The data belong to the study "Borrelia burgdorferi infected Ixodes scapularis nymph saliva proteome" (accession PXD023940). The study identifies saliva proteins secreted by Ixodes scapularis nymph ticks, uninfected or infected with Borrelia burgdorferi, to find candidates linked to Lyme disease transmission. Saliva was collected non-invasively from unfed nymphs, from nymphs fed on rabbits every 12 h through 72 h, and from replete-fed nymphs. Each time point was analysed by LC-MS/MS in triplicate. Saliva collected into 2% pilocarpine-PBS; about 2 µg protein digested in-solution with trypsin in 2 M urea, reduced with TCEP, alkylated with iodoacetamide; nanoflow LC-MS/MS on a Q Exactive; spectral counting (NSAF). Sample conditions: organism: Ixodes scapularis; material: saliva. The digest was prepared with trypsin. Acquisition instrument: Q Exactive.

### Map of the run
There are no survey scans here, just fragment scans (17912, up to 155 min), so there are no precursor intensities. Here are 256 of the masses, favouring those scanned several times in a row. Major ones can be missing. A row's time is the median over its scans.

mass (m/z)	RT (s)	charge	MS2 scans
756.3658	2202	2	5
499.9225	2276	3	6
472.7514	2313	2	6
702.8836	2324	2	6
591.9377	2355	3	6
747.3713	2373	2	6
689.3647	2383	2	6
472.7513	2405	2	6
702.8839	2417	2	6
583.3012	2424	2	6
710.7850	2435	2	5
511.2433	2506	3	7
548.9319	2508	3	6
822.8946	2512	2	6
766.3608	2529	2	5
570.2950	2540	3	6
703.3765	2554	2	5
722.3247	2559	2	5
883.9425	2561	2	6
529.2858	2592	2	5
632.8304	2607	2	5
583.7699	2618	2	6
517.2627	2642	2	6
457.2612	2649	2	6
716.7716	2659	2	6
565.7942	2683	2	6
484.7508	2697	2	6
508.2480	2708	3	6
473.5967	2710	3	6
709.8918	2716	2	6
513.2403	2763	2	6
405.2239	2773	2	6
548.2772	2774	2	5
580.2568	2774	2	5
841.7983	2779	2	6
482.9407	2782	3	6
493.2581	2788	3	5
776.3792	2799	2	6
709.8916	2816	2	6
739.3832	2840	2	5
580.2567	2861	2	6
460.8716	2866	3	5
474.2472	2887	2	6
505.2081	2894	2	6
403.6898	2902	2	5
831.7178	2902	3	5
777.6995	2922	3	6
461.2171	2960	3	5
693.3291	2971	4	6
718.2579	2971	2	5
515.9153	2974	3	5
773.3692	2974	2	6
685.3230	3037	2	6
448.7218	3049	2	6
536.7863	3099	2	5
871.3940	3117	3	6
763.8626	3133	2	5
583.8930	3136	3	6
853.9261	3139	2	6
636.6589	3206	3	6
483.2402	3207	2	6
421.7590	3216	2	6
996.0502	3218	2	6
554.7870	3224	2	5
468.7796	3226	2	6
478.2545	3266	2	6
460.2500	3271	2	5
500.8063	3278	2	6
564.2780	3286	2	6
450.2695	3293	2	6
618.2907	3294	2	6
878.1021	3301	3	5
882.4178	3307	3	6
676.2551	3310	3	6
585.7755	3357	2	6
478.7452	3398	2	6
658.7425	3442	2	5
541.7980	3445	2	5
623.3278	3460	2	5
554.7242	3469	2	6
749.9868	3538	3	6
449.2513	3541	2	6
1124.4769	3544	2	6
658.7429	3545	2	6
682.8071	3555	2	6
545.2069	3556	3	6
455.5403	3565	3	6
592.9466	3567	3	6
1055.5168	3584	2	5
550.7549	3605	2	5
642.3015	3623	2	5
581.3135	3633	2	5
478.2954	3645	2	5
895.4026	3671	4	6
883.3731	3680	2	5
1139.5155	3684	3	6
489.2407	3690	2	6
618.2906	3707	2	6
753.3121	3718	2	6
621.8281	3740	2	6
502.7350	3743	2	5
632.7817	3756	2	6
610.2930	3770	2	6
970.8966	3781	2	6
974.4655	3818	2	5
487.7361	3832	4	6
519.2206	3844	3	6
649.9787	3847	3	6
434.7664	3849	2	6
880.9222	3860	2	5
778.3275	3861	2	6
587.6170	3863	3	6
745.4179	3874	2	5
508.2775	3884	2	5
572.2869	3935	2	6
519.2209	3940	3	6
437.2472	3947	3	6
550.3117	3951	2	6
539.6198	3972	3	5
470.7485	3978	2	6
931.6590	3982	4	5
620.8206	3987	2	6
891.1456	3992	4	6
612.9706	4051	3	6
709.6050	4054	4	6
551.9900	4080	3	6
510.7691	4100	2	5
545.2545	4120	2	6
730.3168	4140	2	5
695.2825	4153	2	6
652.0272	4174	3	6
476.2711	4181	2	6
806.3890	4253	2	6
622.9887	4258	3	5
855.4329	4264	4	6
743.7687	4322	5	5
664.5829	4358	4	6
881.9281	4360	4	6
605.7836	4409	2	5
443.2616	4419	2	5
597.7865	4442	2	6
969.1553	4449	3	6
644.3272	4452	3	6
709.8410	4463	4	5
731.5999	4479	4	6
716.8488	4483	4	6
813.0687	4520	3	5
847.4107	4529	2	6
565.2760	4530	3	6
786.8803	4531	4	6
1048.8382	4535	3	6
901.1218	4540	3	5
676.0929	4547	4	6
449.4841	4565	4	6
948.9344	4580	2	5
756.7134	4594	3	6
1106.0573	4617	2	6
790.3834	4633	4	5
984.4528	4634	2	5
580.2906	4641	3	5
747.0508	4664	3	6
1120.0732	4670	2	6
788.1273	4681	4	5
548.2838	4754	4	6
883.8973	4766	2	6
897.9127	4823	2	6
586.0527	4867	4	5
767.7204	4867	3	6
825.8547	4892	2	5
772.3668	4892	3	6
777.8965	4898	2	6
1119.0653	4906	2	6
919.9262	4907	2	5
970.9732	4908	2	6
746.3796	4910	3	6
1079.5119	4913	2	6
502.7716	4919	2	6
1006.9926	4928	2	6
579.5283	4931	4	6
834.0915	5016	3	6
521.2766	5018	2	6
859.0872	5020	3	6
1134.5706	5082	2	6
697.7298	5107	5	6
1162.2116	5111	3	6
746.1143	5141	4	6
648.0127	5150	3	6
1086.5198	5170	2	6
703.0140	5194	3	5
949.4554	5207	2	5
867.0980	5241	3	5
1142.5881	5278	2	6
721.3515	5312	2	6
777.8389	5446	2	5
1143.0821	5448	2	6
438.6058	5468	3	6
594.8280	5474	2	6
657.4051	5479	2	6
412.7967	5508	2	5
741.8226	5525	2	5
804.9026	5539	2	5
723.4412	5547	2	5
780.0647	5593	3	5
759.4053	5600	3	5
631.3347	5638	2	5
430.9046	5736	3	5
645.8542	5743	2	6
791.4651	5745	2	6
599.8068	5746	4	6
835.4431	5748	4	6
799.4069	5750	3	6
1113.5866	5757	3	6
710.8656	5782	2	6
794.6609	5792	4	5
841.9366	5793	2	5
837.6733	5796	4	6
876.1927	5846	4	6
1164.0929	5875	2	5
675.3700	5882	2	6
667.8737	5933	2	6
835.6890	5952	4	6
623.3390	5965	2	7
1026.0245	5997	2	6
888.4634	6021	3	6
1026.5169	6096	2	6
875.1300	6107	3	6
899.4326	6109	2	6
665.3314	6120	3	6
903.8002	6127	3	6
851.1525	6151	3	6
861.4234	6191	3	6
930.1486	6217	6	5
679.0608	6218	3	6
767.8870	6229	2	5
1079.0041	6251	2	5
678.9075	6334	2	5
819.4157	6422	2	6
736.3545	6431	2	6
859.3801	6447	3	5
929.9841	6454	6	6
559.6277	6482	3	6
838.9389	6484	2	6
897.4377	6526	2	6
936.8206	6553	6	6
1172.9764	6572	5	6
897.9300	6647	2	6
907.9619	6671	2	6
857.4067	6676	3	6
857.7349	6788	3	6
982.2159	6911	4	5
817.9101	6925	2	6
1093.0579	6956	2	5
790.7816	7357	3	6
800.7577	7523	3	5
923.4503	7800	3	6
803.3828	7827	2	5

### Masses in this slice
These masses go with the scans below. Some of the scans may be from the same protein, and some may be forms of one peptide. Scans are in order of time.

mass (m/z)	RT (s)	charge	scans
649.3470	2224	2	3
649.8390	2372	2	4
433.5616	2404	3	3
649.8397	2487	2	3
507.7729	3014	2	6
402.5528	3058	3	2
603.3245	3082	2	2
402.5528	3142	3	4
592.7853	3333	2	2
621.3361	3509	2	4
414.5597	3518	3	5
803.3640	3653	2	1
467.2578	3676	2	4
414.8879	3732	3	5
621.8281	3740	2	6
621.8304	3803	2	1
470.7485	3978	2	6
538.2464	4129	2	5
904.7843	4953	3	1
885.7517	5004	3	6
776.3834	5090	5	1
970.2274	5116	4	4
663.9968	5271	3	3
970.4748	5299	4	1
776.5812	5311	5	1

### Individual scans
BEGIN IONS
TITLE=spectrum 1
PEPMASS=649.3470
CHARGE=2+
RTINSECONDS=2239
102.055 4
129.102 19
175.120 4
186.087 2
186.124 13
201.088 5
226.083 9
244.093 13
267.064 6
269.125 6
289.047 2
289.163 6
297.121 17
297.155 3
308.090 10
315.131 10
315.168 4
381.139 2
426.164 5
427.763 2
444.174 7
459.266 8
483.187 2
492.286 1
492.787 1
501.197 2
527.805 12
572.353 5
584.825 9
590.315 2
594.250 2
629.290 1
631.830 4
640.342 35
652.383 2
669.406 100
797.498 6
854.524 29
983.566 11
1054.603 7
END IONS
Candidates:
#1 ENAEGKPLGINR: 99%
Protein: Putative vitellogenin-2 (A0A4D5RG15)
Matched peaks: a1 at 102.055 | y1 at 175.120 | internal NA at 186.087 | internal GK at 186.124 | internal AE at 201.088 | b2-H2O at 226.083 | b2 at 244.093 | y2 at 289.163 | b3-H2O at 297.121 | internal EGK-H2O at 297.155 | b3 at 315.131 | internal EGK at 315.168 | b4-H2O at 426.164 | y8 2+ at 427.763 | b4 at 444.174 | y4 at 459.266 | b5-H2O at 483.187 | y9 2+ at 492.286 | y9 2+ M+1 at 492.787 | b5 at 501.197 | y10 2+ at 527.805 | y5 at 572.353 | y11 2+ at 584.825 | b6 at 629.290 | prec-H2O 2+ at 640.342 | y6-NH3 at 652.383 | y6 at 669.406 | y7 at 797.498 | y8 at 854.524 | y9 at 983.566 | y10 at 1054.603

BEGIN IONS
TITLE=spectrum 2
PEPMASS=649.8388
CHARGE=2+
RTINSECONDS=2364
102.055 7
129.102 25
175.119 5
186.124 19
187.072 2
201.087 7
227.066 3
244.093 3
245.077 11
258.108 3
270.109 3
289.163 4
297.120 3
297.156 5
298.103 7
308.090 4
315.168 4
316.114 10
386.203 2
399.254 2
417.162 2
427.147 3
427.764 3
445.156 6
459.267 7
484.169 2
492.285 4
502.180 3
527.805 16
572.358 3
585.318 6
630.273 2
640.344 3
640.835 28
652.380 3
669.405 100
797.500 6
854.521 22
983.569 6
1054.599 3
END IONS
Relative to scan 1, this peptide measures about 0.98 Da heavier. Shared peaks include that scan's y6, y7, y8, y8 2+, y9, y9 2+, y10 and y10 2+. Shifted by that mass: scan 1's b2 to 245.077, b3 to 316.114, b4 to 445.156, b5 to 502.180, b6 to 630.273.
Candidates:
#1 EN[+0.9840]AEGKPLGINR: 99%
Protein: Putative vitellogenin-2 (A0A4D5RG15)
Matched peaks: a1 at 102.055 | y1 at 175.119 | internal GK at 186.124 | internal N[+0.9840]A at 187.072 | internal AE at 201.087 | b2-H2O at 227.066 | b2 at 245.077 | internal AEG at 258.108 | y2 at 289.163 | internal EGK-H2O at 297.156 | b3-H2O at 298.103 | internal EGK at 315.168 | b3 at 316.114 | internal AEGK at 386.203 | y7 2+ at 399.254 | a4 at 417.162 | b4-H2O at 427.147 | y8 2+ at 427.764 | b4 at 445.156 | y4 at 459.267 | b5-H2O at 484.169 | y9 2+ at 492.285 | b5 at 502.180 | y10 2+ at 527.805 | y5 at 572.358 | y11 2+ at 585.318 | b6 at 630.273 | prec-H2O 2+ at 640.835 | y6-NH3 at 652.380 | y6 at 669.405 | y7 at 797.500 | y8 at 854.521 | y9 at 983.569 | y10 at 1054.599

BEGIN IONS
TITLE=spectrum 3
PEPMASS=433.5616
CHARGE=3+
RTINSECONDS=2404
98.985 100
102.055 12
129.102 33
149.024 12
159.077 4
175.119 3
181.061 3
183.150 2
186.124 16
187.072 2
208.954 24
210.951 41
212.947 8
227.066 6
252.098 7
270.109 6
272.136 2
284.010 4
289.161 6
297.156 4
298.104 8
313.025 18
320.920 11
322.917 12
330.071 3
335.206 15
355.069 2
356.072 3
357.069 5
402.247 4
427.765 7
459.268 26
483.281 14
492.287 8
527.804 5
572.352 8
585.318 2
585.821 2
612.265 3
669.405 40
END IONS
Same neutral mass as scan 2, in a different charge state. Shared peaks include that scan's y2, y4, y5, y6, y8 2+, y9 2+, y10 2+ and y11 2+.
Candidates:
#1 EN[+0.9840]AEGKPLGINR: 99%
Protein: Putative vitellogenin-2 (A0A4D5RG15)
Matched peaks: a1 at 102.055 | y1 at 175.119 | b2-H2O at 227.066 | y2-NH3 at 272.136 | y2 at 289.161 | b3-H2O at 298.104 | y6 2+ at 335.206 | y3 at 402.247 | y8 2+ at 427.765 | y4 at 459.268 | y9-H2O 2+ at 483.281 | y9 2+ at 492.287 | y10 2+ at 527.804 | y5 at 572.352 | y11 2+ at 585.318 | y11 2+ M+1 at 585.821 | b6-H2O at 612.265 | y6 at 669.405

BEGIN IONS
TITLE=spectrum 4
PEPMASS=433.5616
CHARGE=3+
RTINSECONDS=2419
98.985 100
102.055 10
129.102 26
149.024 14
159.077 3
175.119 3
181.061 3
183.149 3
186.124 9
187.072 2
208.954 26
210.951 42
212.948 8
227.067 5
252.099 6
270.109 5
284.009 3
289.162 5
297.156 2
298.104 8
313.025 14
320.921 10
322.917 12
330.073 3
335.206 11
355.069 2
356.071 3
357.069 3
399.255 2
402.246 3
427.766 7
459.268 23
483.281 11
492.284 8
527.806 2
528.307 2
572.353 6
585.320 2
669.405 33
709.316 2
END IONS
The same precursor as scan 3 and at about the same time. Recurring here: scan 3's y4, y5, y6, y6 2+, y8 2+, y9 2+, y10 2+ and y11 2+.
Candidates:
#1 EN[+0.9840]AEGKPLGINR: 99%
Protein: Putative vitellogenin-2 (A0A4D5RG15)
Matched peaks: a1 at 102.055 | y1 at 175.119 | b2-H2O at 227.067 | y2 at 289.162 | b3-H2O at 298.104 | y6 2+ at 335.206 | y7 2+ at 399.255 | y3 at 402.246 | y8 2+ at 427.766 | y4 at 459.268 | y9-H2O 2+ at 483.281 | y9 2+ at 492.284 | y10 2+ at 527.806 | y10 2+ M+1 at 528.307 | y5 at 572.353 | y11 2+ at 585.320 | y6 at 669.405 | b7-H2O at 709.316

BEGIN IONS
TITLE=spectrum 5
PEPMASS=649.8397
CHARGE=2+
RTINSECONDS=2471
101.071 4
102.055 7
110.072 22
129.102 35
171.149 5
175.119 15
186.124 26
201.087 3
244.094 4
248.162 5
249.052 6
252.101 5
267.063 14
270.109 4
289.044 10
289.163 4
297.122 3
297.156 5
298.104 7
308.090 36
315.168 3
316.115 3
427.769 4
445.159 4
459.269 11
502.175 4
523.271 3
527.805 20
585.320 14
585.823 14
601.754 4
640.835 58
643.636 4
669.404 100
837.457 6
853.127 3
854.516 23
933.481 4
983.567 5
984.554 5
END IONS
The same precursor as scan 2, but 2 min later. Shared peaks include scan 2's y2, y4, y6, y8, y8 2+, y9, y10 2+ and y11 2+.
Candidates:
#1 EN[+0.9840]AEGKPLGINR: 98%
Protein: Putative vitellogenin-2 (A0A4D5RG15)
Matched peaks: a1 at 102.055 | y1 at 175.119 | internal GK at 186.124 | internal AE at 201.087 | y2 at 289.163 | internal EGK-H2O at 297.156 | b3-H2O at 298.104 | internal EGK at 315.168 | b3 at 316.115 | y8 2+ at 427.769 | b4 at 445.159 | y4 at 459.269 | b5 at 502.175 | y10 2+ at 527.805 | y11 2+ at 585.320 | y11 2+ M+1 at 585.823 | prec-H2O 2+ at 640.835 | y6 at 669.404 | y8 at 854.516 | y9 at 983.567

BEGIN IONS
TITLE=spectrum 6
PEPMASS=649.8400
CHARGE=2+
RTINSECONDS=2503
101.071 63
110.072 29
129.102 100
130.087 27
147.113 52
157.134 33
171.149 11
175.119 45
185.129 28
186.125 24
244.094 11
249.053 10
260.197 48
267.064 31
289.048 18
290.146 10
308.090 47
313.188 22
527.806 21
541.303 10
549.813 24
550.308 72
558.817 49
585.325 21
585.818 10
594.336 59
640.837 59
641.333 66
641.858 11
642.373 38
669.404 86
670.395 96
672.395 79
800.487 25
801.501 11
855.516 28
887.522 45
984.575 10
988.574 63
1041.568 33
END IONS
Relative to scan 1, the neutral mass is about 0.99 Da heavier. The peaks in common include that scan's b2 and y1. Moved by the same mass, divided by the ion's charge: scan 1's y2 to 290.146, y6 to 670.395, y8 to 855.516, y11 2+ to 585.325.
Candidates:
#1 ENAEGKPLGIN[+0.9840]R: 75%
#2 EN[+0.9840]AEGKPLGINR: 20%
Localization is not certain.
Protein: Putative vitellogenin-2 (A0A4D5RG15)
Matched peaks, assuming the first: y1 at 175.119 | b2 at 244.094 | y2 at 290.146 | y11 2+ at 585.325 | prec-H2O 2+ at 640.837 | prec-NH3 2+ at 641.333 | y6 at 670.395 | y8 at 855.516

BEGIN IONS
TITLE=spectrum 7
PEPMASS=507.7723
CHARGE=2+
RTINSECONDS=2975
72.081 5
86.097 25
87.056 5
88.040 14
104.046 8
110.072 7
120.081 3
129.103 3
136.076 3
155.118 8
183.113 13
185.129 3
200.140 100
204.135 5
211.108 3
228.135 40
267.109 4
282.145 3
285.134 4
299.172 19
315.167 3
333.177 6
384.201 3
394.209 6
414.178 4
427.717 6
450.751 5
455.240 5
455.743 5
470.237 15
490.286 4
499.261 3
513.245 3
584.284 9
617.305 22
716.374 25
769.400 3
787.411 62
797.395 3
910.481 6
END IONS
Candidates:
#1 NLAVFHEGK: 99%
Protein: Putative vitellogenin-2 (A0A4D5RG15)
Matched peaks: imm. V at 72.081 | imm. L/I at 86.097 | a1 at 87.056 | imm. H at 110.072 | imm. F at 120.081 | y1-H2O at 129.103 | internal LA at 185.129 | a2 at 200.140 | y2 at 204.135 | b2-NH3 at 211.108 | b2 at 228.135 | internal HE at 267.109 | b3-NH3 at 282.145 | internal FH at 285.134 | b3 at 299.172 | y3-H2O at 315.167 | y3 at 333.177 | internal VFH at 384.201 | y7 2+ at 394.209 | internal FHE at 414.178 | y8 2+ at 450.751 | internal AVFH at 455.240 | y4 at 470.237 | prec-NH3 2+ at 499.261 | internal VFHE at 513.245 | y5 at 617.305 | y6 at 716.374 | y7-H2O at 769.400 | y7 at 787.411

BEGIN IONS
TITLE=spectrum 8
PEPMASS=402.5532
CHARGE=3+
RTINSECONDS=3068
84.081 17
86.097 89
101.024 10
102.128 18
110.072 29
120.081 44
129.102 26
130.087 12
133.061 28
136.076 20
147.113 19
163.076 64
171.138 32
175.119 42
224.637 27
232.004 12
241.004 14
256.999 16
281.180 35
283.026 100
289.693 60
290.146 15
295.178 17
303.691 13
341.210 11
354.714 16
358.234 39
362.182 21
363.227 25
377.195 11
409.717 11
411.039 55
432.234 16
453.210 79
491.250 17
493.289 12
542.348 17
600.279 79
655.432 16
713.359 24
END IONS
Candidates:
#1 HKVQLFYDR: 99%
Protein: Putative vitellogenin-2 (A0A4D5RG15)
Matched peaks: imm. K-NH3 at 84.081 | imm. L/I at 86.097 | imm. H at 110.072 | imm. F at 120.081 | imm. Y at 136.076 | y1 at 175.119 | y2 at 290.146 | b5-NH3 2+ at 295.178 | b5 2+ at 303.691 | y3 at 453.210 | b4 at 493.289 | y4 at 600.279 | y5 at 713.359

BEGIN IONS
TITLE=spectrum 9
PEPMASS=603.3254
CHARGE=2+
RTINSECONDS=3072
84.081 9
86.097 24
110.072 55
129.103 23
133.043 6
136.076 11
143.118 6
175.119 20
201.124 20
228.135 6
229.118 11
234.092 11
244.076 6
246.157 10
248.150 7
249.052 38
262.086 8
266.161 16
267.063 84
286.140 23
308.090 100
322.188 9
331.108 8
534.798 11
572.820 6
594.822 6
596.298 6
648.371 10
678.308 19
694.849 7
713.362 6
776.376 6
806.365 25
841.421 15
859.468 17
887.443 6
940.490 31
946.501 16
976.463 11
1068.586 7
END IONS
Candidates:
#1 HKVQLFYDR: 99%
Protein: Putative vitellogenin-2 (A0A4D5RG15)
Matched peaks: imm. K-NH3 at 84.081 | imm. L/I at 86.097 | imm. H at 110.072 | imm. Y at 136.076 | y1 at 175.119 | b2-H2O at 248.150 | b2 at 266.161 | y8 2+ at 534.798 | y5 at 713.362 | y6 at 841.421 | y7 at 940.490 | y8 at 1068.586

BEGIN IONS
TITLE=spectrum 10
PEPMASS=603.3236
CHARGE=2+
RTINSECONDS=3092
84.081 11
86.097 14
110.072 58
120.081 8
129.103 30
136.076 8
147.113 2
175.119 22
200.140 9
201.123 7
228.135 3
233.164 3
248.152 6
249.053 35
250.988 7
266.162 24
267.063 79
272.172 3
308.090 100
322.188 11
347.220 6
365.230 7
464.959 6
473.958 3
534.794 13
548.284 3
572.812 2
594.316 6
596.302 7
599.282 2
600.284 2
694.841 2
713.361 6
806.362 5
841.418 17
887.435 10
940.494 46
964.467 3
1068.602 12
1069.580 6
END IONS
The same precursor as scan 9 and at about the same time. The peaks in common include that scan's b2, y1, y5, y6, y7, y8 and y8 2+.
Candidates:
#1 HKVQLFYDR: 99%
Protein: Putative vitellogenin-2 (A0A4D5RG15)
Matched peaks: imm. K-NH3 at 84.081 | imm. L/I at 86.097 | imm. H at 110.072 | imm. F at 120.081 | imm. Y at 136.076 | y1 at 175.119 | internal VQ-CO at 200.140 | internal VQ at 228.135 | b2-H2O at 248.152 | b2 at 266.162 | b3-H2O at 347.220 | b3 at 365.230 | y8 2+ at 534.794 | prec-H2O 2+ at 594.316 | y4 at 600.284 | y5 at 713.361 | y6 at 841.418 | y7 at 940.494 | y8 at 1068.602

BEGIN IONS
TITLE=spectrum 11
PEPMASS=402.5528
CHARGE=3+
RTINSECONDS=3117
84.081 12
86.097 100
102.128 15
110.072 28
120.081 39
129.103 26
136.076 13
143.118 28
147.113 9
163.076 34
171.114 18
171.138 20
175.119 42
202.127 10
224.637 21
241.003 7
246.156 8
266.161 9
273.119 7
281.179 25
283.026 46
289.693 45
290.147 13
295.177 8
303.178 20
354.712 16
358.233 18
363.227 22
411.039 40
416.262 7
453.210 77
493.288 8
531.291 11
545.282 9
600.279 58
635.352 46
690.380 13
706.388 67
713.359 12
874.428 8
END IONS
The same neutral mass as scan 9, at another charge. Shared peaks include scan 9's b2, y1 and y5.
Candidates:
#1 HKVQLFYDR: 99%
Protein: Putative vitellogenin-2 (A0A4D5RG15)
Matched peaks: imm. K-NH3 at 84.081 | imm. L/I at 86.097 | imm. H at 110.072 | imm. F at 120.081 | imm. Y at 136.076 | y1 at 175.119 | b2 at 266.161 | y2-NH3 at 273.119 | y2 at 290.147 | b5-NH3 2+ at 295.177 | y3 at 453.210 | b4 at 493.288 | y4 at 600.279 | y5 at 713.359

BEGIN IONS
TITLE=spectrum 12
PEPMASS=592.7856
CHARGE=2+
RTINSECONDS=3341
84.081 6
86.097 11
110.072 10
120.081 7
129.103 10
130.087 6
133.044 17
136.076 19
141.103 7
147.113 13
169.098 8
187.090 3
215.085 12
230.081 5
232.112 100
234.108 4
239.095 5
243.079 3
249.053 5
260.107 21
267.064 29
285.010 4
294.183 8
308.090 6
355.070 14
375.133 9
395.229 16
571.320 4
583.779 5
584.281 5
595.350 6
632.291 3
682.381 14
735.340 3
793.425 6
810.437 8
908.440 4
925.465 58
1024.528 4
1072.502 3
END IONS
Candidates:
#1 C[+57.0215]VDQSSITFK: 99%
Protein: Putative vitellogenin-2 (A0A4D5RG15)
Matched peaks: imm. K-NH3 at 84.081 | imm. L/I at 86.097 | imm. F at 120.081 | y1-H2O at 129.103 | y1-NH3 at 130.087 | a1 at 133.044 | y1 at 147.113 | a2 at 232.112 | b2 at 260.107 | y2 at 294.183 | b3 at 375.133 | y3 at 395.229 | prec-H2O 2+ at 583.779 | prec-NH3 2+ at 584.281 | y5 at 595.350 | y6 at 682.381 | y7 at 810.437 | y8-NH3 at 908.440 | y8 at 925.465 | y9 at 1024.528

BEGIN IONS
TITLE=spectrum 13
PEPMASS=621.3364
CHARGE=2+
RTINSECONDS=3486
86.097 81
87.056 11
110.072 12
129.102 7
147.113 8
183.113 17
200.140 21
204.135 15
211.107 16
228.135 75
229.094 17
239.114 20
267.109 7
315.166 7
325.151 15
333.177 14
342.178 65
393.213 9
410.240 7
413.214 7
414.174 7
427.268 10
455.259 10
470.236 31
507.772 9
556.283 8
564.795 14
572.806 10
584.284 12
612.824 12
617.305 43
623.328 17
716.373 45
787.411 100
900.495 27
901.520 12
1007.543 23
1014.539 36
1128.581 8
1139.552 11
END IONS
Relative to scan 7, this peptide measures about 227.13 Da heavier. The peaks in common include scan 7's y2, y3, y4, y5, y6 and y7. Moved by the same mass, divided by the ion's charge: that scan's b2 to 455.259 (b4 here), y7 2+ to 507.772 (y9 2+ here).
Candidates:
#1 LNNLAVFHEGK: 99%
Protein: Putative vitellogenin-2 (A0A4D5RG15)
Matched peaks: imm. L/I at 86.097 | imm. N at 87.056 | imm. H at 110.072 | y1-H2O at 129.102 | y1 at 147.113 | a2 at 200.140 | y2 at 204.135 | b2-NH3 at 211.107 | b2 at 228.135 | internal NN at 229.094 | internal HE-CO at 239.114 | internal HE at 267.109 | y3-H2O at 315.166 | b3-NH3 at 325.151 | y3 at 333.177 | b3 at 342.178 | internal NNLA at 413.214 | internal FHE at 414.174 | a4 at 427.268 | b4 at 455.259 | y4 at 470.236 | y9 2+ at 507.772 | y10-NH3 2+ at 556.283 | y10 2+ at 564.795 | prec-NH3 2+ at 612.824 | y5 at 617.305 | y6 at 716.373 | y7 at 787.411 | y8 at 900.495 | y9 at 1014.539 | y10 at 1128.581

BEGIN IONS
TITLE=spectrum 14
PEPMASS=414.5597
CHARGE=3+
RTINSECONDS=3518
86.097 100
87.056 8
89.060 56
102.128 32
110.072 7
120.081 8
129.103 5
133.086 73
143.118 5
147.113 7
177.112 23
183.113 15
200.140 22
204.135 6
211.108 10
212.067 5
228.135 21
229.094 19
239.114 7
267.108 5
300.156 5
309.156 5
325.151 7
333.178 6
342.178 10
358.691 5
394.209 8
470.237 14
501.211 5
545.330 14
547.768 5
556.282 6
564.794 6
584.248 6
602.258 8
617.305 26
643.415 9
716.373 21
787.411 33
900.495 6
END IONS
The same neutral mass as scan 13, at another charge. The peaks in common include that scan's y2, y3, y4, y5, y6, y7, y8 and y10 2+.
Candidates:
#1 LNNLAVFHEGK: 99%
Protein: Putative vitellogenin-2 (A0A4D5RG15)
Matched peaks: imm. L/I at 86.097 | imm. N at 87.056 | imm. H at 110.072 | imm. F at 120.081 | y1-H2O at 129.103 | y1 at 147.113 | a2 at 200.140 | y2 at 204.135 | b2-NH3 at 211.108 | b2 at 228.135 | internal NN at 229.094 | internal HE-CO at 239.114 | internal HE at 267.108 | y5 2+ at 309.156 | b3-NH3 at 325.151 | y3 at 333.178 | b3 at 342.178 | y6 2+ at 358.691 | y7 2+ at 394.209 | y4 at 470.237 | y10-NH3 2+ at 556.282 | y10 2+ at 564.794 | y5 at 617.305 | y6 at 716.373 | y7 at 787.411 | y8 at 900.495

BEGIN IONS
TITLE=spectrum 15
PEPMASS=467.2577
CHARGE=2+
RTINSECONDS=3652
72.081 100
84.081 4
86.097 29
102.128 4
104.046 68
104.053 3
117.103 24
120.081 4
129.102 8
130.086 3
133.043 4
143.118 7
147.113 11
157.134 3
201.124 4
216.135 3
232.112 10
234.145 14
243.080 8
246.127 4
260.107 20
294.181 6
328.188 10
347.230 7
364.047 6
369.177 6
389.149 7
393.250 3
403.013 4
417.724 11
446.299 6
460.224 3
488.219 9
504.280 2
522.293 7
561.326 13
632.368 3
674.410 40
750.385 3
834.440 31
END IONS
Candidates:
#1 VC[+57.0215]LDVISK: 99%
Protein: Putative vitellogenin-2 (A0A4D5RG15)
Matched peaks: imm. V at 72.081 | imm. K-NH3 at 84.081 | imm. L/I at 86.097 | y1-H2O at 129.102 | y1-NH3 at 130.086 | imm. C(cam) at 133.043 | y1 at 147.113 | internal IS at 201.124 | y2-H2O at 216.135 | a2 at 232.112 | y2 at 234.145 | b2 at 260.107 | internal LDV at 328.188 | y3 at 347.230 | internal C[+57.0215]LD at 389.149 | y7 2+ at 417.724 | y4 at 446.299 | a4 at 460.224 | b4 at 488.219 | y5 at 561.326 | y6 at 674.410 | y7 at 834.440

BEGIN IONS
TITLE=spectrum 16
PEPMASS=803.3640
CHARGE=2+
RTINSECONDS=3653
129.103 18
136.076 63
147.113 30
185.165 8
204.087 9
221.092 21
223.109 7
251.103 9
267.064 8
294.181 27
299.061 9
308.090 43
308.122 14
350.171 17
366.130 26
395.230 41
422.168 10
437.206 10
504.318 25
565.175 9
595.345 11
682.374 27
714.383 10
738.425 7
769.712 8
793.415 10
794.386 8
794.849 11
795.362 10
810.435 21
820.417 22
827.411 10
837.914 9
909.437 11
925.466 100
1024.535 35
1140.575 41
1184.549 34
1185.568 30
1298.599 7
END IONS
Relative to scan 12, this peptide measures about 421.16 Da heavier. Shared peaks include scan 12's y1, y2, y3, y5, y6, y7, y8 and y9.
Candidates:
#1 YGSNC[+57.0215]VDQSSITFK: 99%
Protein: Putative vitellogenin-2 (A0A4D5RG15)
Matched peaks: y1-H2O at 129.103 | imm. Y at 136.076 | y1 at 147.113 | b2 at 221.092 | y2 at 294.181 | b3 at 308.122 | y3 at 395.230 | b4 at 422.168 | b5-NH3 at 565.175 | y5 at 595.345 | y6 at 682.374 | y7-NH3 at 793.415 | prec-NH3 2+ at 794.849 | y7 at 810.435 | y8 at 925.466 | y9 at 1024.535 | y10 at 1184.549 | y11 at 1298.599

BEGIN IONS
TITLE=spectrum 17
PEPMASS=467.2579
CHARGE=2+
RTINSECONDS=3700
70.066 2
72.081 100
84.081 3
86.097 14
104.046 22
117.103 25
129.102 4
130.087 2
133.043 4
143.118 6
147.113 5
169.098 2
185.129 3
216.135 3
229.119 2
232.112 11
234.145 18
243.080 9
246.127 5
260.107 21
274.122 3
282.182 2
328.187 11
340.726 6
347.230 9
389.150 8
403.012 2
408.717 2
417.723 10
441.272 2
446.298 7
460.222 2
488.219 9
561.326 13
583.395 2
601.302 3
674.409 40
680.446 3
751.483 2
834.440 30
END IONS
Same precursor as scan 15. Shared peaks include that scan's y1, y2, y3, y4, y5, y6, y7 and y7 2+.
Candidates:
#1 VC[+57.0215]LDVISK: 99%
Protein: Putative vitellogenin-2 (A0A4D5RG15)
Matched peaks: imm. V at 72.081 | imm. K-NH3 at 84.081 | imm. L/I at 86.097 | y1-H2O at 129.102 | y1-NH3 at 130.087 | imm. C(cam) at 133.043 | y1 at 147.113 | y2-H2O at 216.135 | internal LD at 229.119 | a2 at 232.112 | y2 at 234.145 | internal C[+57.0215]L-CO at 246.127 | b2 at 260.107 | internal C[+57.0215]L at 274.122 | internal LDV at 328.187 | y3 at 347.230 | internal C[+57.0215]LD at 389.150 | y7-H2O 2+ at 408.717 | y7 2+ at 417.723 | internal LDVI at 441.272 | y4 at 446.298 | a4 at 460.222 | b4 at 488.219 | y5 at 561.326 | y6 at 674.409 | y7 at 834.440

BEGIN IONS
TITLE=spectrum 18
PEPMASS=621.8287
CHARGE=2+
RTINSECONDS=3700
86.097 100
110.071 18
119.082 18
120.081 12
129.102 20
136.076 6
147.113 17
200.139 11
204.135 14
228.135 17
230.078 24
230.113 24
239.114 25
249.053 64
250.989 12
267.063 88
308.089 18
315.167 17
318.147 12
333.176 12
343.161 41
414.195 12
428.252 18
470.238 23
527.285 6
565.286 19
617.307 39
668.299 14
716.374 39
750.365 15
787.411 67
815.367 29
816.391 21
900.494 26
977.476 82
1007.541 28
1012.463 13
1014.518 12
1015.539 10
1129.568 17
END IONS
Against scan 13, the neutral mass is about 0.98 Da heavier. Recurring here: scan 13's y1, y2, y3, y4, y5, y6, y7 and y8. Moved by the same mass, divided by the ion's charge: scan 13's b3 to 343.161, y10 to 1129.568, y10 2+ to 565.286.
Candidates:
#1 LNN[+0.9840]LAVFHEGK: 99%
Protein: Putative vitellogenin-2 (A0A4D5RG15)
Matched peaks: imm. L/I at 86.097 | imm. H at 110.071 | imm. F at 120.081 | y1-H2O at 129.102 | y1 at 147.113 | a2 at 200.139 | y2 at 204.135 | b2 at 228.135 | internal NN[+0.9840] at 230.078 | a3 at 315.167 | y3 at 333.176 | b3 at 343.161 | y4 at 470.238 | b5 at 527.285 | y10 2+ at 565.286 | y5 at 617.307 | y6 at 716.374 | y7 at 787.411 | y8 at 900.494 | y10 at 1129.568

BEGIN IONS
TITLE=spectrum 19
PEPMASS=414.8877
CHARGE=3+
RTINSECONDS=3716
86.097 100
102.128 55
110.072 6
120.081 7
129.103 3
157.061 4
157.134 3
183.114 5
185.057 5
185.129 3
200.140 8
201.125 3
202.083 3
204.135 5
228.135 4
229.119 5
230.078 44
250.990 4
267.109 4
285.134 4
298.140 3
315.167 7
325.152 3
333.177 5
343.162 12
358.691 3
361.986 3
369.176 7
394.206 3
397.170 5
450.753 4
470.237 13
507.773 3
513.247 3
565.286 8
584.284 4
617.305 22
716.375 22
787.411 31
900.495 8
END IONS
The same neutral mass as scan 18, in a different charge state and at about the same time. A modification may sit on another residue here, which would move the fragments between the two sites. The peaks in common include scan 18's y2, y3, y4, y5, y6, y7, y8 and y10 2+.
Candidates:
#1 LN[+0.9840]NLAVFHEGK: 95%
#2 LNN[+0.9840]LAVFHEGK: 5%
Localization is not certain.
Protein: Putative vitellogenin-2 (A0A4D5RG15)
Matched peaks, assuming the first: imm. L/I at 86.097 | imm. H at 110.072 | imm. F at 120.081 | y1-H2O at 129.103 | internal LA-CO at 157.134 | internal LA at 185.129 | internal NL-CO at 200.140 | a2 at 201.125 | internal N[+0.9840]N-CO at 202.083 | y2 at 204.135 | internal NL at 228.135 | b2 at 229.119 | internal N[+0.9840]N at 230.078 | internal HE at 267.109 | internal FH at 285.134 | a3 at 315.167 | b3-H2O at 325.152 | y3 at 333.177 | b3 at 343.162 | y6 2+ at 358.691 | y7 2+ at 394.206 | y8 2+ at 450.753 | y4 at 470.237 | y9 2+ at 507.773 | internal VFHE at 513.247 | y10 2+ at 565.286 | y5 at 617.305 | y6 at 716.375 | y7 at 787.411 | y8 at 900.495

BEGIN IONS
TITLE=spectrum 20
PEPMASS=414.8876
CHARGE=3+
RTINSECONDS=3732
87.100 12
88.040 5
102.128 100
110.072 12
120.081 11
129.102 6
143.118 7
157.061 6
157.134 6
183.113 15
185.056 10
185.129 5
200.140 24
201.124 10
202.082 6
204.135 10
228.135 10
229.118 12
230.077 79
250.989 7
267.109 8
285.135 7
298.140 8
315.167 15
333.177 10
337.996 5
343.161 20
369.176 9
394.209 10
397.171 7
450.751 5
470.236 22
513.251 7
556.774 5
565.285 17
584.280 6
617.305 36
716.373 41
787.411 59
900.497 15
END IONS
The same precursor as scan 19 and at about the same time. Shared peaks include that scan's y4, y5, y6, y7, y7 2+, y8, y8 2+ and y10 2+.
Candidates:
#1 LN[+0.9840]NLAVFHEGK: 75%
#2 LNN[+0.9840]LAVFHEGK: 20%
Localization is not certain.
Protein: Putative vitellogenin-2 (A0A4D5RG15)
Matched peaks, assuming the first: imm. H at 110.072 | imm. F at 120.081 | y1-H2O at 129.102 | internal LA-CO at 157.134 | internal LA at 185.129 | internal NL-CO at 200.140 | a2 at 201.124 | internal N[+0.9840]N-CO at 202.082 | y2 at 204.135 | internal NL at 228.135 | b2 at 229.118 | internal N[+0.9840]N at 230.077 | internal HE at 267.109 | internal FH at 285.135 | a3 at 315.167 | y3 at 333.177 | b3 at 343.161 | y7 2+ at 394.209 | y8 2+ at 450.751 | y4 at 470.236 | y10-NH3 2+ at 556.774 | y10 2+ at 565.285 | y5 at 617.305 | y6 at 716.373 | y7 at 787.411 | y8 at 900.497

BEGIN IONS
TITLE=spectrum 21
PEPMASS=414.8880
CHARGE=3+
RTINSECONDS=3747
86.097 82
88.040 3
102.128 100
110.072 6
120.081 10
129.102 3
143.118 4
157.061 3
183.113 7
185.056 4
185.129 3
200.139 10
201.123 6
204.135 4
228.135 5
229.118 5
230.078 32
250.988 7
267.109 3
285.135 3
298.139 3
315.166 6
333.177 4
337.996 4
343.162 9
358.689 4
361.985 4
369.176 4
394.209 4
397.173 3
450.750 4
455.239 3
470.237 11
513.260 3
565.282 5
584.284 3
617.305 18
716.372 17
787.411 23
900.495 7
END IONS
Same neutral mass as scan 18, in a different charge state. A modification may sit on another residue here, which would move the fragments between the two sites. The peaks in common include that scan's y2, y3, y4, y5, y6, y7, y8 and y10 2+.
Candidates:
#1 LN[+0.9840]NLAVFHEGK: 60%
#2 LNN[+0.9840]LAVFHEGK: 35%
Localization is not certain.
Protein: Putative vitellogenin-2 (A0A4D5RG15)
Matched peaks, assuming the first: imm. L/I at 86.097 | imm. H at 110.072 | imm. F at 120.081 | y1-H2O at 129.102 | internal LA at 185.129 | internal NL-CO at 200.139 | a2 at 201.123 | y2 at 204.135 | internal NL at 228.135 | b2 at 229.118 | internal N[+0.9840]N at 230.078 | internal HE at 267.109 | internal FH at 285.135 | a3 at 315.166 | y3 at 333.177 | b3 at 343.162 | y6 2+ at 358.689 | y7 2+ at 394.209 | y8 2+ at 450.750 | internal AVFH at 455.239 | y4 at 470.237 | y10 2+ at 565.282 | y5 at 617.305 | y6 at 716.372 | y7 at 787.411 | y8 at 900.495

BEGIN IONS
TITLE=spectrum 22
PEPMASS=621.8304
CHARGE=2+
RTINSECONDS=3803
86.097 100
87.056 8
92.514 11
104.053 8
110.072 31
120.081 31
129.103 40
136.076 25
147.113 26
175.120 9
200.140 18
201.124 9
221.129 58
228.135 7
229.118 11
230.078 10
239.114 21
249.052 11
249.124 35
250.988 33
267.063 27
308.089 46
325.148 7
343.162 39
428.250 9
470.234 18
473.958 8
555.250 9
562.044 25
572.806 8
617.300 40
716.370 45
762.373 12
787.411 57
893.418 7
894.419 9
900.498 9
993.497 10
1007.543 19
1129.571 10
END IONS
Same precursor as scan 18, but 2 min later. A modification may sit on another residue here, which would move the fragments between the two sites. Recurring here: scan 18's b3, y1, y4, y5, y6, y7, y8 and y10.
Candidates:
#1 LN[+0.9840]NLAVFHEGK: 80%
#2 LNN[+0.9840]LAVFHEGK: 20%
Localization is not certain.
Protein: Putative vitellogenin-2 (A0A4D5RG15)
Matched peaks, assuming the first: imm. L/I at 86.097 | imm. N at 87.056 | imm. H at 110.072 | imm. F at 120.081 | y1-H2O at 129.103 | y1 at 147.113 | internal NL-CO at 200.140 | a2 at 201.124 | internal NL at 228.135 | b2 at 229.118 | internal N[+0.9840]N at 230.078 | b3-H2O at 325.148 | b3 at 343.162 | y4 at 470.234 | y5 at 617.300 | y6 at 716.370 | y7 at 787.411 | y8 at 900.498 | y10 at 1129.571

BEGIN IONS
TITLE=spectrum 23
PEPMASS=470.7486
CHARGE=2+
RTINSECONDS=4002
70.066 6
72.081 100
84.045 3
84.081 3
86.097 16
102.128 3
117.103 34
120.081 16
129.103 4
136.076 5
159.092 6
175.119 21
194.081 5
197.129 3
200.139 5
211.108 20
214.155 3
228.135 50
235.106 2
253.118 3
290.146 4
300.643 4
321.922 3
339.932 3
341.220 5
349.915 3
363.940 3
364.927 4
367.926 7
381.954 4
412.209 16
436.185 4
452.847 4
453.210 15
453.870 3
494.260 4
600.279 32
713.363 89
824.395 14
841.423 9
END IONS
Against scan 10, the neutral mass is about 265.15 Da lighter. The peaks in common include that scan's y1, y4, y5 and y6.
Candidates:
#1 VQLFYDR: 99%
Protein: Putative vitellogenin-2 (A0A4D5RG15)
Matched peaks: imm. V at 72.081 | imm. Q-NH3 at 84.045 | imm. L/I at 86.097 | imm. F at 120.081 | imm. Y at 136.076 | y1 at 175.119 | a2 at 200.139 | b2-NH3 at 211.108 | b2 at 228.135 | y2 at 290.146 | y4 2+ at 300.643 | b3 at 341.220 | y6-H2O 2+ at 412.209 | y3-NH3 at 436.185 | y3 at 453.210 | y4 at 600.279 | y5 at 713.363 | y6-NH3 at 824.395 | y6 at 841.423

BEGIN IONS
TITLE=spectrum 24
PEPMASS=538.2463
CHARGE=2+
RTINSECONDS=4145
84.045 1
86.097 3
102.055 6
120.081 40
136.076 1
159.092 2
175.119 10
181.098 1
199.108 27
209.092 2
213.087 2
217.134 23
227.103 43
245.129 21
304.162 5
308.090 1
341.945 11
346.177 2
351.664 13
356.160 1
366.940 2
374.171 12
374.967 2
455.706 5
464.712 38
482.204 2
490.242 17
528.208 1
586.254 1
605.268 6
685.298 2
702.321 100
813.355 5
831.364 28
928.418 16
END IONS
Candidates:
#1 FPEPDWER: 99%
Protein: Putative vitellogenin-2 (A0A4D5RG15)
Matched peaks: imm. E-H2O at 84.045 | imm. E at 102.055 | imm. F at 120.081 | imm. W at 159.092 | y1 at 175.119 | internal PE-CO at 199.108 | internal PE-H2O at 209.092 | internal PD at 213.087 | a2 at 217.134 | internal PE at 227.103 | b2 at 245.129 | y2 at 304.162 | a3 at 346.177 | y5 2+ at 351.664 | b3-H2O at 356.160 | b3 at 374.171 | y7-H2O 2+ at 455.706 | y7 2+ at 464.712 | y3 at 490.242 | internal EPDW at 528.208 | b5 at 586.254 | y4 at 605.268 | y5-NH3 at 685.298 | y5 at 702.321 | y6-H2O at 813.355 | y6 at 831.364 | y7 at 928.418

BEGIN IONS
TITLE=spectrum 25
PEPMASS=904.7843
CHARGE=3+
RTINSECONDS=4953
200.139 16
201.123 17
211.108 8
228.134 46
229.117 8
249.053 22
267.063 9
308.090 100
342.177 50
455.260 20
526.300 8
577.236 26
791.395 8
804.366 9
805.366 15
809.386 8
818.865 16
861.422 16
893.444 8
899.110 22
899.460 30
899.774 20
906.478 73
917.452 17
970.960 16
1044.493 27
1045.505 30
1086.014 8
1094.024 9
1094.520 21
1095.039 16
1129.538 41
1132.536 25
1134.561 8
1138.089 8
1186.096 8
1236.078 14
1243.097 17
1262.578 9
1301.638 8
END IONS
Compared with scan 13, the neutral mass is about 1470.67 Da heavier. Recurring here: scan 13's b2, b3 and b4. Shifted by that mass, divided by the ion's charge: that scan's y9 2+ to 1243.097 (y22 2+ here).
Candidates:
#1 LNNLAVFHEGKDIESQLNLHYGSN: 99%
Protein: Putative vitellogenin-2 (A0A4D5RG15)
Matched peaks: a2 at 200.139 | internal DI-CO at 201.123 | b2-NH3 at 211.108 | b2 at 228.134 | internal DI at 229.117 | b3 at 342.177 | b4 at 455.260 | b5 at 526.300 | y5 at 577.236 | y7 at 804.366 | y14 2+ at 809.386 | prec-NH3 3+ at 899.110 | y8 at 917.452 | y17 2+ at 970.960 | y18 2+ at 1044.493 | y9 at 1045.505 | y19 2+ at 1094.024 | y19 2+ M+1 at 1094.520 | y20 2+ at 1129.538 | y10 at 1132.536 | y21 2+ at 1186.096 | y22 2+ at 1243.097

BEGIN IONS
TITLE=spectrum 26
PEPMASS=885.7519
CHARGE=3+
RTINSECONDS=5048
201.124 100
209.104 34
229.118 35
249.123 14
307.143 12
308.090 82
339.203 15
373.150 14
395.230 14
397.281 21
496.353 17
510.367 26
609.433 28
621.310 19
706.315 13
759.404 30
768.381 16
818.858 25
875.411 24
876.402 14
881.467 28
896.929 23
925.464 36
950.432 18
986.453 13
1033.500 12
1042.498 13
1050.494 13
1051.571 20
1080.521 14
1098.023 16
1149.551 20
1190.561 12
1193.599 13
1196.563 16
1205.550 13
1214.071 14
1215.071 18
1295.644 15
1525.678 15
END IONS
Candidates:
#1 DIESQLNLHYGSNC[+57.0215]VDQSSITFK: 60%
#2 none of these: 40%
Protein: Putative vitellogenin-2 (A0A4D5RG15), if the peptide is right
Matched peaks: a2 at 201.124 | b2 at 229.118 | y3 at 395.230 | y8 at 925.464 | b9-NH3 at 1033.500 | y20 2+ at 1149.551 | b10-NH3 at 1196.563 | y21-NH3 2+ at 1205.550 | y21 2+ at 1214.071

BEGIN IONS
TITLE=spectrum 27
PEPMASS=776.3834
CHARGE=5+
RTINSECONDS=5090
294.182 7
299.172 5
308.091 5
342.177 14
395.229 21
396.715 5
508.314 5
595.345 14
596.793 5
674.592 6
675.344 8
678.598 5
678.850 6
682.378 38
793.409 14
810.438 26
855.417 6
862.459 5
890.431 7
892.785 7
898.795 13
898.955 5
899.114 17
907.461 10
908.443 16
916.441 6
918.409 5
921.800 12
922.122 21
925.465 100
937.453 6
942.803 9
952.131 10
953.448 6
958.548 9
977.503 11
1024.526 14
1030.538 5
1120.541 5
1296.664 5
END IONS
Compared with scan 16, the neutral mass is about 2272.17 Da heavier. Recurring here: that scan's y2, y3, y5, y6, y7, y8 and y9.
Candidates:
#1 LNNLAVFHEGKDIESQLNLHYGSNC[+57.0215]VDQSSITFK: 90%
Protein: Putative vitellogenin-2 (A0A4D5RG15)
Matched peaks: y2 at 294.182 | internal NLA at 299.172 | b3 at 342.177 | y3 at 395.229 | y7-H2O 2+ at 396.715 | y4 at 508.314 | y5 at 595.345 | y6 at 682.378 | y7-NH3 at 793.409 | y7 at 810.438 | y8-H2O at 907.461 | y8-NH3 at 908.443 | y8 at 925.465 | b25 3+ at 952.131 | y9 at 1024.526

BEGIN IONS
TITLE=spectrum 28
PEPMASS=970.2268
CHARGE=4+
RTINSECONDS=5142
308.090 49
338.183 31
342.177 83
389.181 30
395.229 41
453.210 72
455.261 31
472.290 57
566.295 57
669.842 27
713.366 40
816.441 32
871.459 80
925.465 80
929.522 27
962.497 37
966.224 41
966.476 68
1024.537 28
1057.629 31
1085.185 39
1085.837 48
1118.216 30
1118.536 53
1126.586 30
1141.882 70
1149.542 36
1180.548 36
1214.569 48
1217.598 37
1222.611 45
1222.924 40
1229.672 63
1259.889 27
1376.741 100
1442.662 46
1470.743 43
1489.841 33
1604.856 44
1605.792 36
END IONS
Same neutral mass as scan 27, in a different charge state. Recurring here: that scan's b3, y3, y8 and y9.
Candidates:
#1 LNNLAVFHEGKDIESQLNLHYGSNC[+57.0215]VDQSSITFK: 90%
Protein: Putative vitellogenin-2 (A0A4D5RG15)
Matched peaks: b3 at 342.177 | y3 at 395.229 | b4 at 455.261 | b12 2+ at 669.842 | y8 at 925.465 | y9 at 1024.537 | y28 3+ at 1085.185 | y29 3+ at 1118.216 | y30 3+ at 1141.882 | y20 2+ at 1149.542 | y32 3+ at 1217.598 | y13 at 1442.662

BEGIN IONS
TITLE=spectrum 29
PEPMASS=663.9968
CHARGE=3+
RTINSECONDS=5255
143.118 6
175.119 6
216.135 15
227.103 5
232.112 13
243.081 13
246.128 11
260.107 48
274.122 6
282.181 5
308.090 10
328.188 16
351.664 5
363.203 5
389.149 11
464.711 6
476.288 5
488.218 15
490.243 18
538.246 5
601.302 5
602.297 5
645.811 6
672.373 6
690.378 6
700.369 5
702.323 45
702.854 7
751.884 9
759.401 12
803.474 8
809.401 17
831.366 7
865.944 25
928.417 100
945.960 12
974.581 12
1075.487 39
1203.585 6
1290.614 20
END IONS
Compared with scan 24, the neutral mass is about 914.49 Da heavier. Recurring here: scan 24's y1, y3, y5, y5 2+, y6, y7 and y7 2+.
Candidates:
#1 VC[+57.0215]LDVISKFPEPDWER: 99%
Protein: Putative vitellogenin-2 (A0A4D5RG15)
Matched peaks: y1 at 175.119 | internal SK at 216.135 | internal PE at 227.103 | a2 at 232.112 | internal C[+57.0215]L-CO at 246.128 | b2 at 260.107 | internal C[+57.0215]L at 274.122 | internal LDV at 328.188 | y5 2+ at 351.664 | internal SKF at 363.203 | internal C[+57.0215]LD at 389.149 | y7 2+ at 464.711 | internal ISKF at 476.288 | b4 at 488.218 | y3 at 490.243 | y8 2+ at 538.246 | y9 2+ at 602.297 | y10 2+ at 645.811 | a6 at 672.373 | b6 at 700.369 | y5 at 702.323 | y12 2+ at 751.884 | y13 2+ at 809.401 | y6 at 831.366 | y14 2+ at 865.944 | y7 at 928.417 | y15 2+ at 945.960 | y8 at 1075.487 | y9 at 1203.585 | y10 at 1290.614

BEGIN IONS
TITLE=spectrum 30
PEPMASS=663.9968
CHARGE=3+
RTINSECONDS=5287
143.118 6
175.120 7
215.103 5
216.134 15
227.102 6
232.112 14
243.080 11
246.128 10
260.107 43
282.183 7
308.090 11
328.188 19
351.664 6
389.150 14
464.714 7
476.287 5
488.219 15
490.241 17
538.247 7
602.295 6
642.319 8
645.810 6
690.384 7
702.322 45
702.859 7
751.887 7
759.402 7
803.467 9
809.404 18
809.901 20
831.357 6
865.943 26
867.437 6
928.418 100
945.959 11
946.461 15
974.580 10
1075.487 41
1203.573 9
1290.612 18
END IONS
Same precursor as scan 29. Recurring here: scan 29's y9, y9 2+, y10, y10 2+, y12 2+, y13 2+, y14 2+ and y15 2+.
Candidates:
#1 VC[+57.0215]LDVISKFPEPDWER: 99%
Protein: Putative vitellogenin-2 (A0A4D5RG15)
Matched peaks: y1 at 175.120 | internal DV at 215.103 | internal SK at 216.134 | internal PE at 227.102 | a2 at 232.112 | b2 at 260.107 | internal LDV at 328.188 | y5 2+ at 351.664 | internal C[+57.0215]LD at 389.150 | y7 2+ at 464.714 | internal ISKF at 476.287 | b4 at 488.219 | y3 at 490.241 | y8 2+ at 538.247 | y9 2+ at 602.295 | y10 2+ at 645.810 | y5 at 702.322 | y12 2+ at 751.887 | y13 2+ at 809.404 | y13 2+ M+1 at 809.901 | y6 at 831.357 | y14 2+ at 865.943 | y7 at 928.418 | y15 2+ at 945.959 | y15 2+ M+1 at 946.461 | y8 at 1075.487 | y9 at 1203.573 | y10 at 1290.612

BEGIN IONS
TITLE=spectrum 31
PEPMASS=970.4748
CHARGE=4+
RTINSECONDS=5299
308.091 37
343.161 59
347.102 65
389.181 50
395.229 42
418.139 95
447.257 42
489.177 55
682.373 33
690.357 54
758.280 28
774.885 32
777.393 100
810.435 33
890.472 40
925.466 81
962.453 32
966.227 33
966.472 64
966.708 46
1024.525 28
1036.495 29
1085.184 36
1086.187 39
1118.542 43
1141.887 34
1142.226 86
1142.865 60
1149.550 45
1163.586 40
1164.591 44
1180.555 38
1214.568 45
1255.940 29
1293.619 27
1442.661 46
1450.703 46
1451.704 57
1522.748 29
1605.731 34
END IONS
Candidates:
#1 LN[+0.9840]NLAVFHEGKDIESQLNLHYGSNC[+57.0215]VDQSSITFK: 45%
#2 LNN[+0.9840]LAVFHEGKDIESQLNLHYGSNC[+57.0215]VDQSSITFK: 40%
#3 none of these: 15%
Localization is not certain.
Protein: Putative vitellogenin-2 (A0A4D5RG15)
Matched peaks, assuming the first: b3 at 343.161 | y3 at 395.229 | internal NC[+57.0215]VD at 489.177 | y6 at 682.373 | y7 at 810.435 | y8 at 925.466 | prec-NH3 4+ at 966.227 | prec-NH3 4+ M+1 at 966.472 | y9 at 1024.525 | y28 3+ at 1085.184 | y30 3+ at 1141.887 | y30 3+ M+1 at 1142.226 | y20 2+ at 1149.550 | y33 3+ at 1255.940 | y13 at 1442.661 | y14 at 1605.731

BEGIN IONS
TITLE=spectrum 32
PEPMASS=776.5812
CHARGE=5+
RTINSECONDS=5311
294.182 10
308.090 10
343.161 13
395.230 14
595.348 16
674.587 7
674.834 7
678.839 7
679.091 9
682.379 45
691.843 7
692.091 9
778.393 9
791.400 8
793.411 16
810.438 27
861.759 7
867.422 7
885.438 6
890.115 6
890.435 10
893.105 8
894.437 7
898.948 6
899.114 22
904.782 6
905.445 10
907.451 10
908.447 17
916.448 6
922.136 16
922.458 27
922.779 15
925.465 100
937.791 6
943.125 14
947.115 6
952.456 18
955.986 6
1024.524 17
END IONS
Candidates:
#1 LN[+0.9840]NLAVFHEGKDIESQLNLHYGSNC[+57.0215]VDQSSITFK: 45%
#2 LNN[+0.9840]LAVFHEGKDIESQLNLHYGSNC[+57.0215]VDQSSITFK: 40%
Localization is not certain.
Protein: Putative vitellogenin-2 (A0A4D5RG15)
Matched peaks, assuming the first: y2 at 294.182 | b3 at 343.161 | y3 at 395.230 | y5 at 595.348 | y6 at 682.379 | b14 2+ at 791.400 | y7-NH3 at 793.411 | y7 at 810.438 | b16-NH3 2+ at 890.435 | b16 2+ at 898.948 | b24 3+ at 899.114 | y8-H2O at 907.451 | y8-NH3 at 908.447 | y8 at 925.465 | b25 3+ at 952.456 | y9 at 1024.524

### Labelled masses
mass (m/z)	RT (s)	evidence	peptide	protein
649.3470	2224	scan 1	ENAEGKPLGINR	Putative vitellogenin-2 (A0A4D5RG15)
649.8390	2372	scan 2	EN[+0.9840]AEGKPLGINR	Putative vitellogenin-2 (A0A4D5RG15)
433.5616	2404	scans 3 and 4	EN[+0.9840]AEGKPLGINR	Putative vitellogenin-2 (A0A4D5RG15)
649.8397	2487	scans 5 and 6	EN[+0.9840]AEGKPLGINR	Putative vitellogenin-2 (A0A4D5RG15)
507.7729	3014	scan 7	NLAVFHEGK	Putative vitellogenin-2 (A0A4D5RG15)
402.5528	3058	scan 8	HKVQLFYDR	Putative vitellogenin-2 (A0A4D5RG15)
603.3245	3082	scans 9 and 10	HKVQLFYDR	Putative vitellogenin-2 (A0A4D5RG15)
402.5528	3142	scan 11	HKVQLFYDR	Putative vitellogenin-2 (A0A4D5RG15)
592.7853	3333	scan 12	C[+57.0215]VDQSSITFK	Putative vitellogenin-2 (A0A4D5RG15)
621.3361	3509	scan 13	LNNLAVFHEGK	Putative vitellogenin-2 (A0A4D5RG15)
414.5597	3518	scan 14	LNNLAVFHEGK	Putative vitellogenin-2 (A0A4D5RG15)
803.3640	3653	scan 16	YGSNC[+57.0215]VDQSSITFK	Putative vitellogenin-2 (A0A4D5RG15)
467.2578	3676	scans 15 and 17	VC[+57.0215]LDVISK	Putative vitellogenin-2 (A0A4D5RG15)
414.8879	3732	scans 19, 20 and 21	LN[+0.9840]NLAVFHEGK (site uncertain)	Putative vitellogenin-2 (A0A4D5RG15)
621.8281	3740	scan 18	LNN[+0.9840]LAVFHEGK	Putative vitellogenin-2 (A0A4D5RG15)
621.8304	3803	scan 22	LN[+0.9840]NLAVFHEGK (site uncertain)	Putative vitellogenin-2 (A0A4D5RG15)
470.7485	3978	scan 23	VQLFYDR	Putative vitellogenin-2 (A0A4D5RG15)
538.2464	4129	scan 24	FPEPDWER	Putative vitellogenin-2 (A0A4D5RG15)
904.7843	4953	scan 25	LNNLAVFHEGKDIESQLNLHYGSN	Putative vitellogenin-2 (A0A4D5RG15)
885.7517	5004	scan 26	DIESQLNLHYGSNC[+57.0215]VDQSSITFK (uncertain)	Putative vitellogenin-2 (A0A4D5RG15), if the peptide is right
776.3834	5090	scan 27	LNNLAVFHEGKDIESQLNLHYGSNC[+57.0215]VDQSSITFK	Putative vitellogenin-2 (A0A4D5RG15)
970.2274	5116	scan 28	LNNLAVFHEGKDIESQLNLHYGSNC[+57.0215]VDQSSITFK	Putative vitellogenin-2 (A0A4D5RG15)
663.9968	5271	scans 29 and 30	VC[+57.0215]LDVISKFPEPDWER	Putative vitellogenin-2 (A0A4D5RG15)
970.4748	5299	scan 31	LN[+0.9840]NLAVFHEGKDIESQLNLHYGSNC[+57.0215]VDQSSITFK (site uncertain)	Putative vitellogenin-2 (A0A4D5RG15)
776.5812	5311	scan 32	LN[+0.9840]NLAVFHEGKDIESQLNLHYGSNC[+57.0215]VDQSSITFK (site uncertain)	Putative vitellogenin-2 (A0A4D5RG15)

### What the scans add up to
- Scans 1, 2, 3, 4, 5, 6, 7, 8, 9, 10, 11, 12, 13, 14, 15, 16, 17, 18, 19, 20, 21, 22, 23, 24, 25, 27, 28, 29, 30, 31 and 32: 12 peptides of Putative vitellogenin-2 (A0A4D5RG15). These scans cover residues 1114-1122, 1135-1184 and 1199-1210 of its 1537 residues. Scan 26 may belong here too.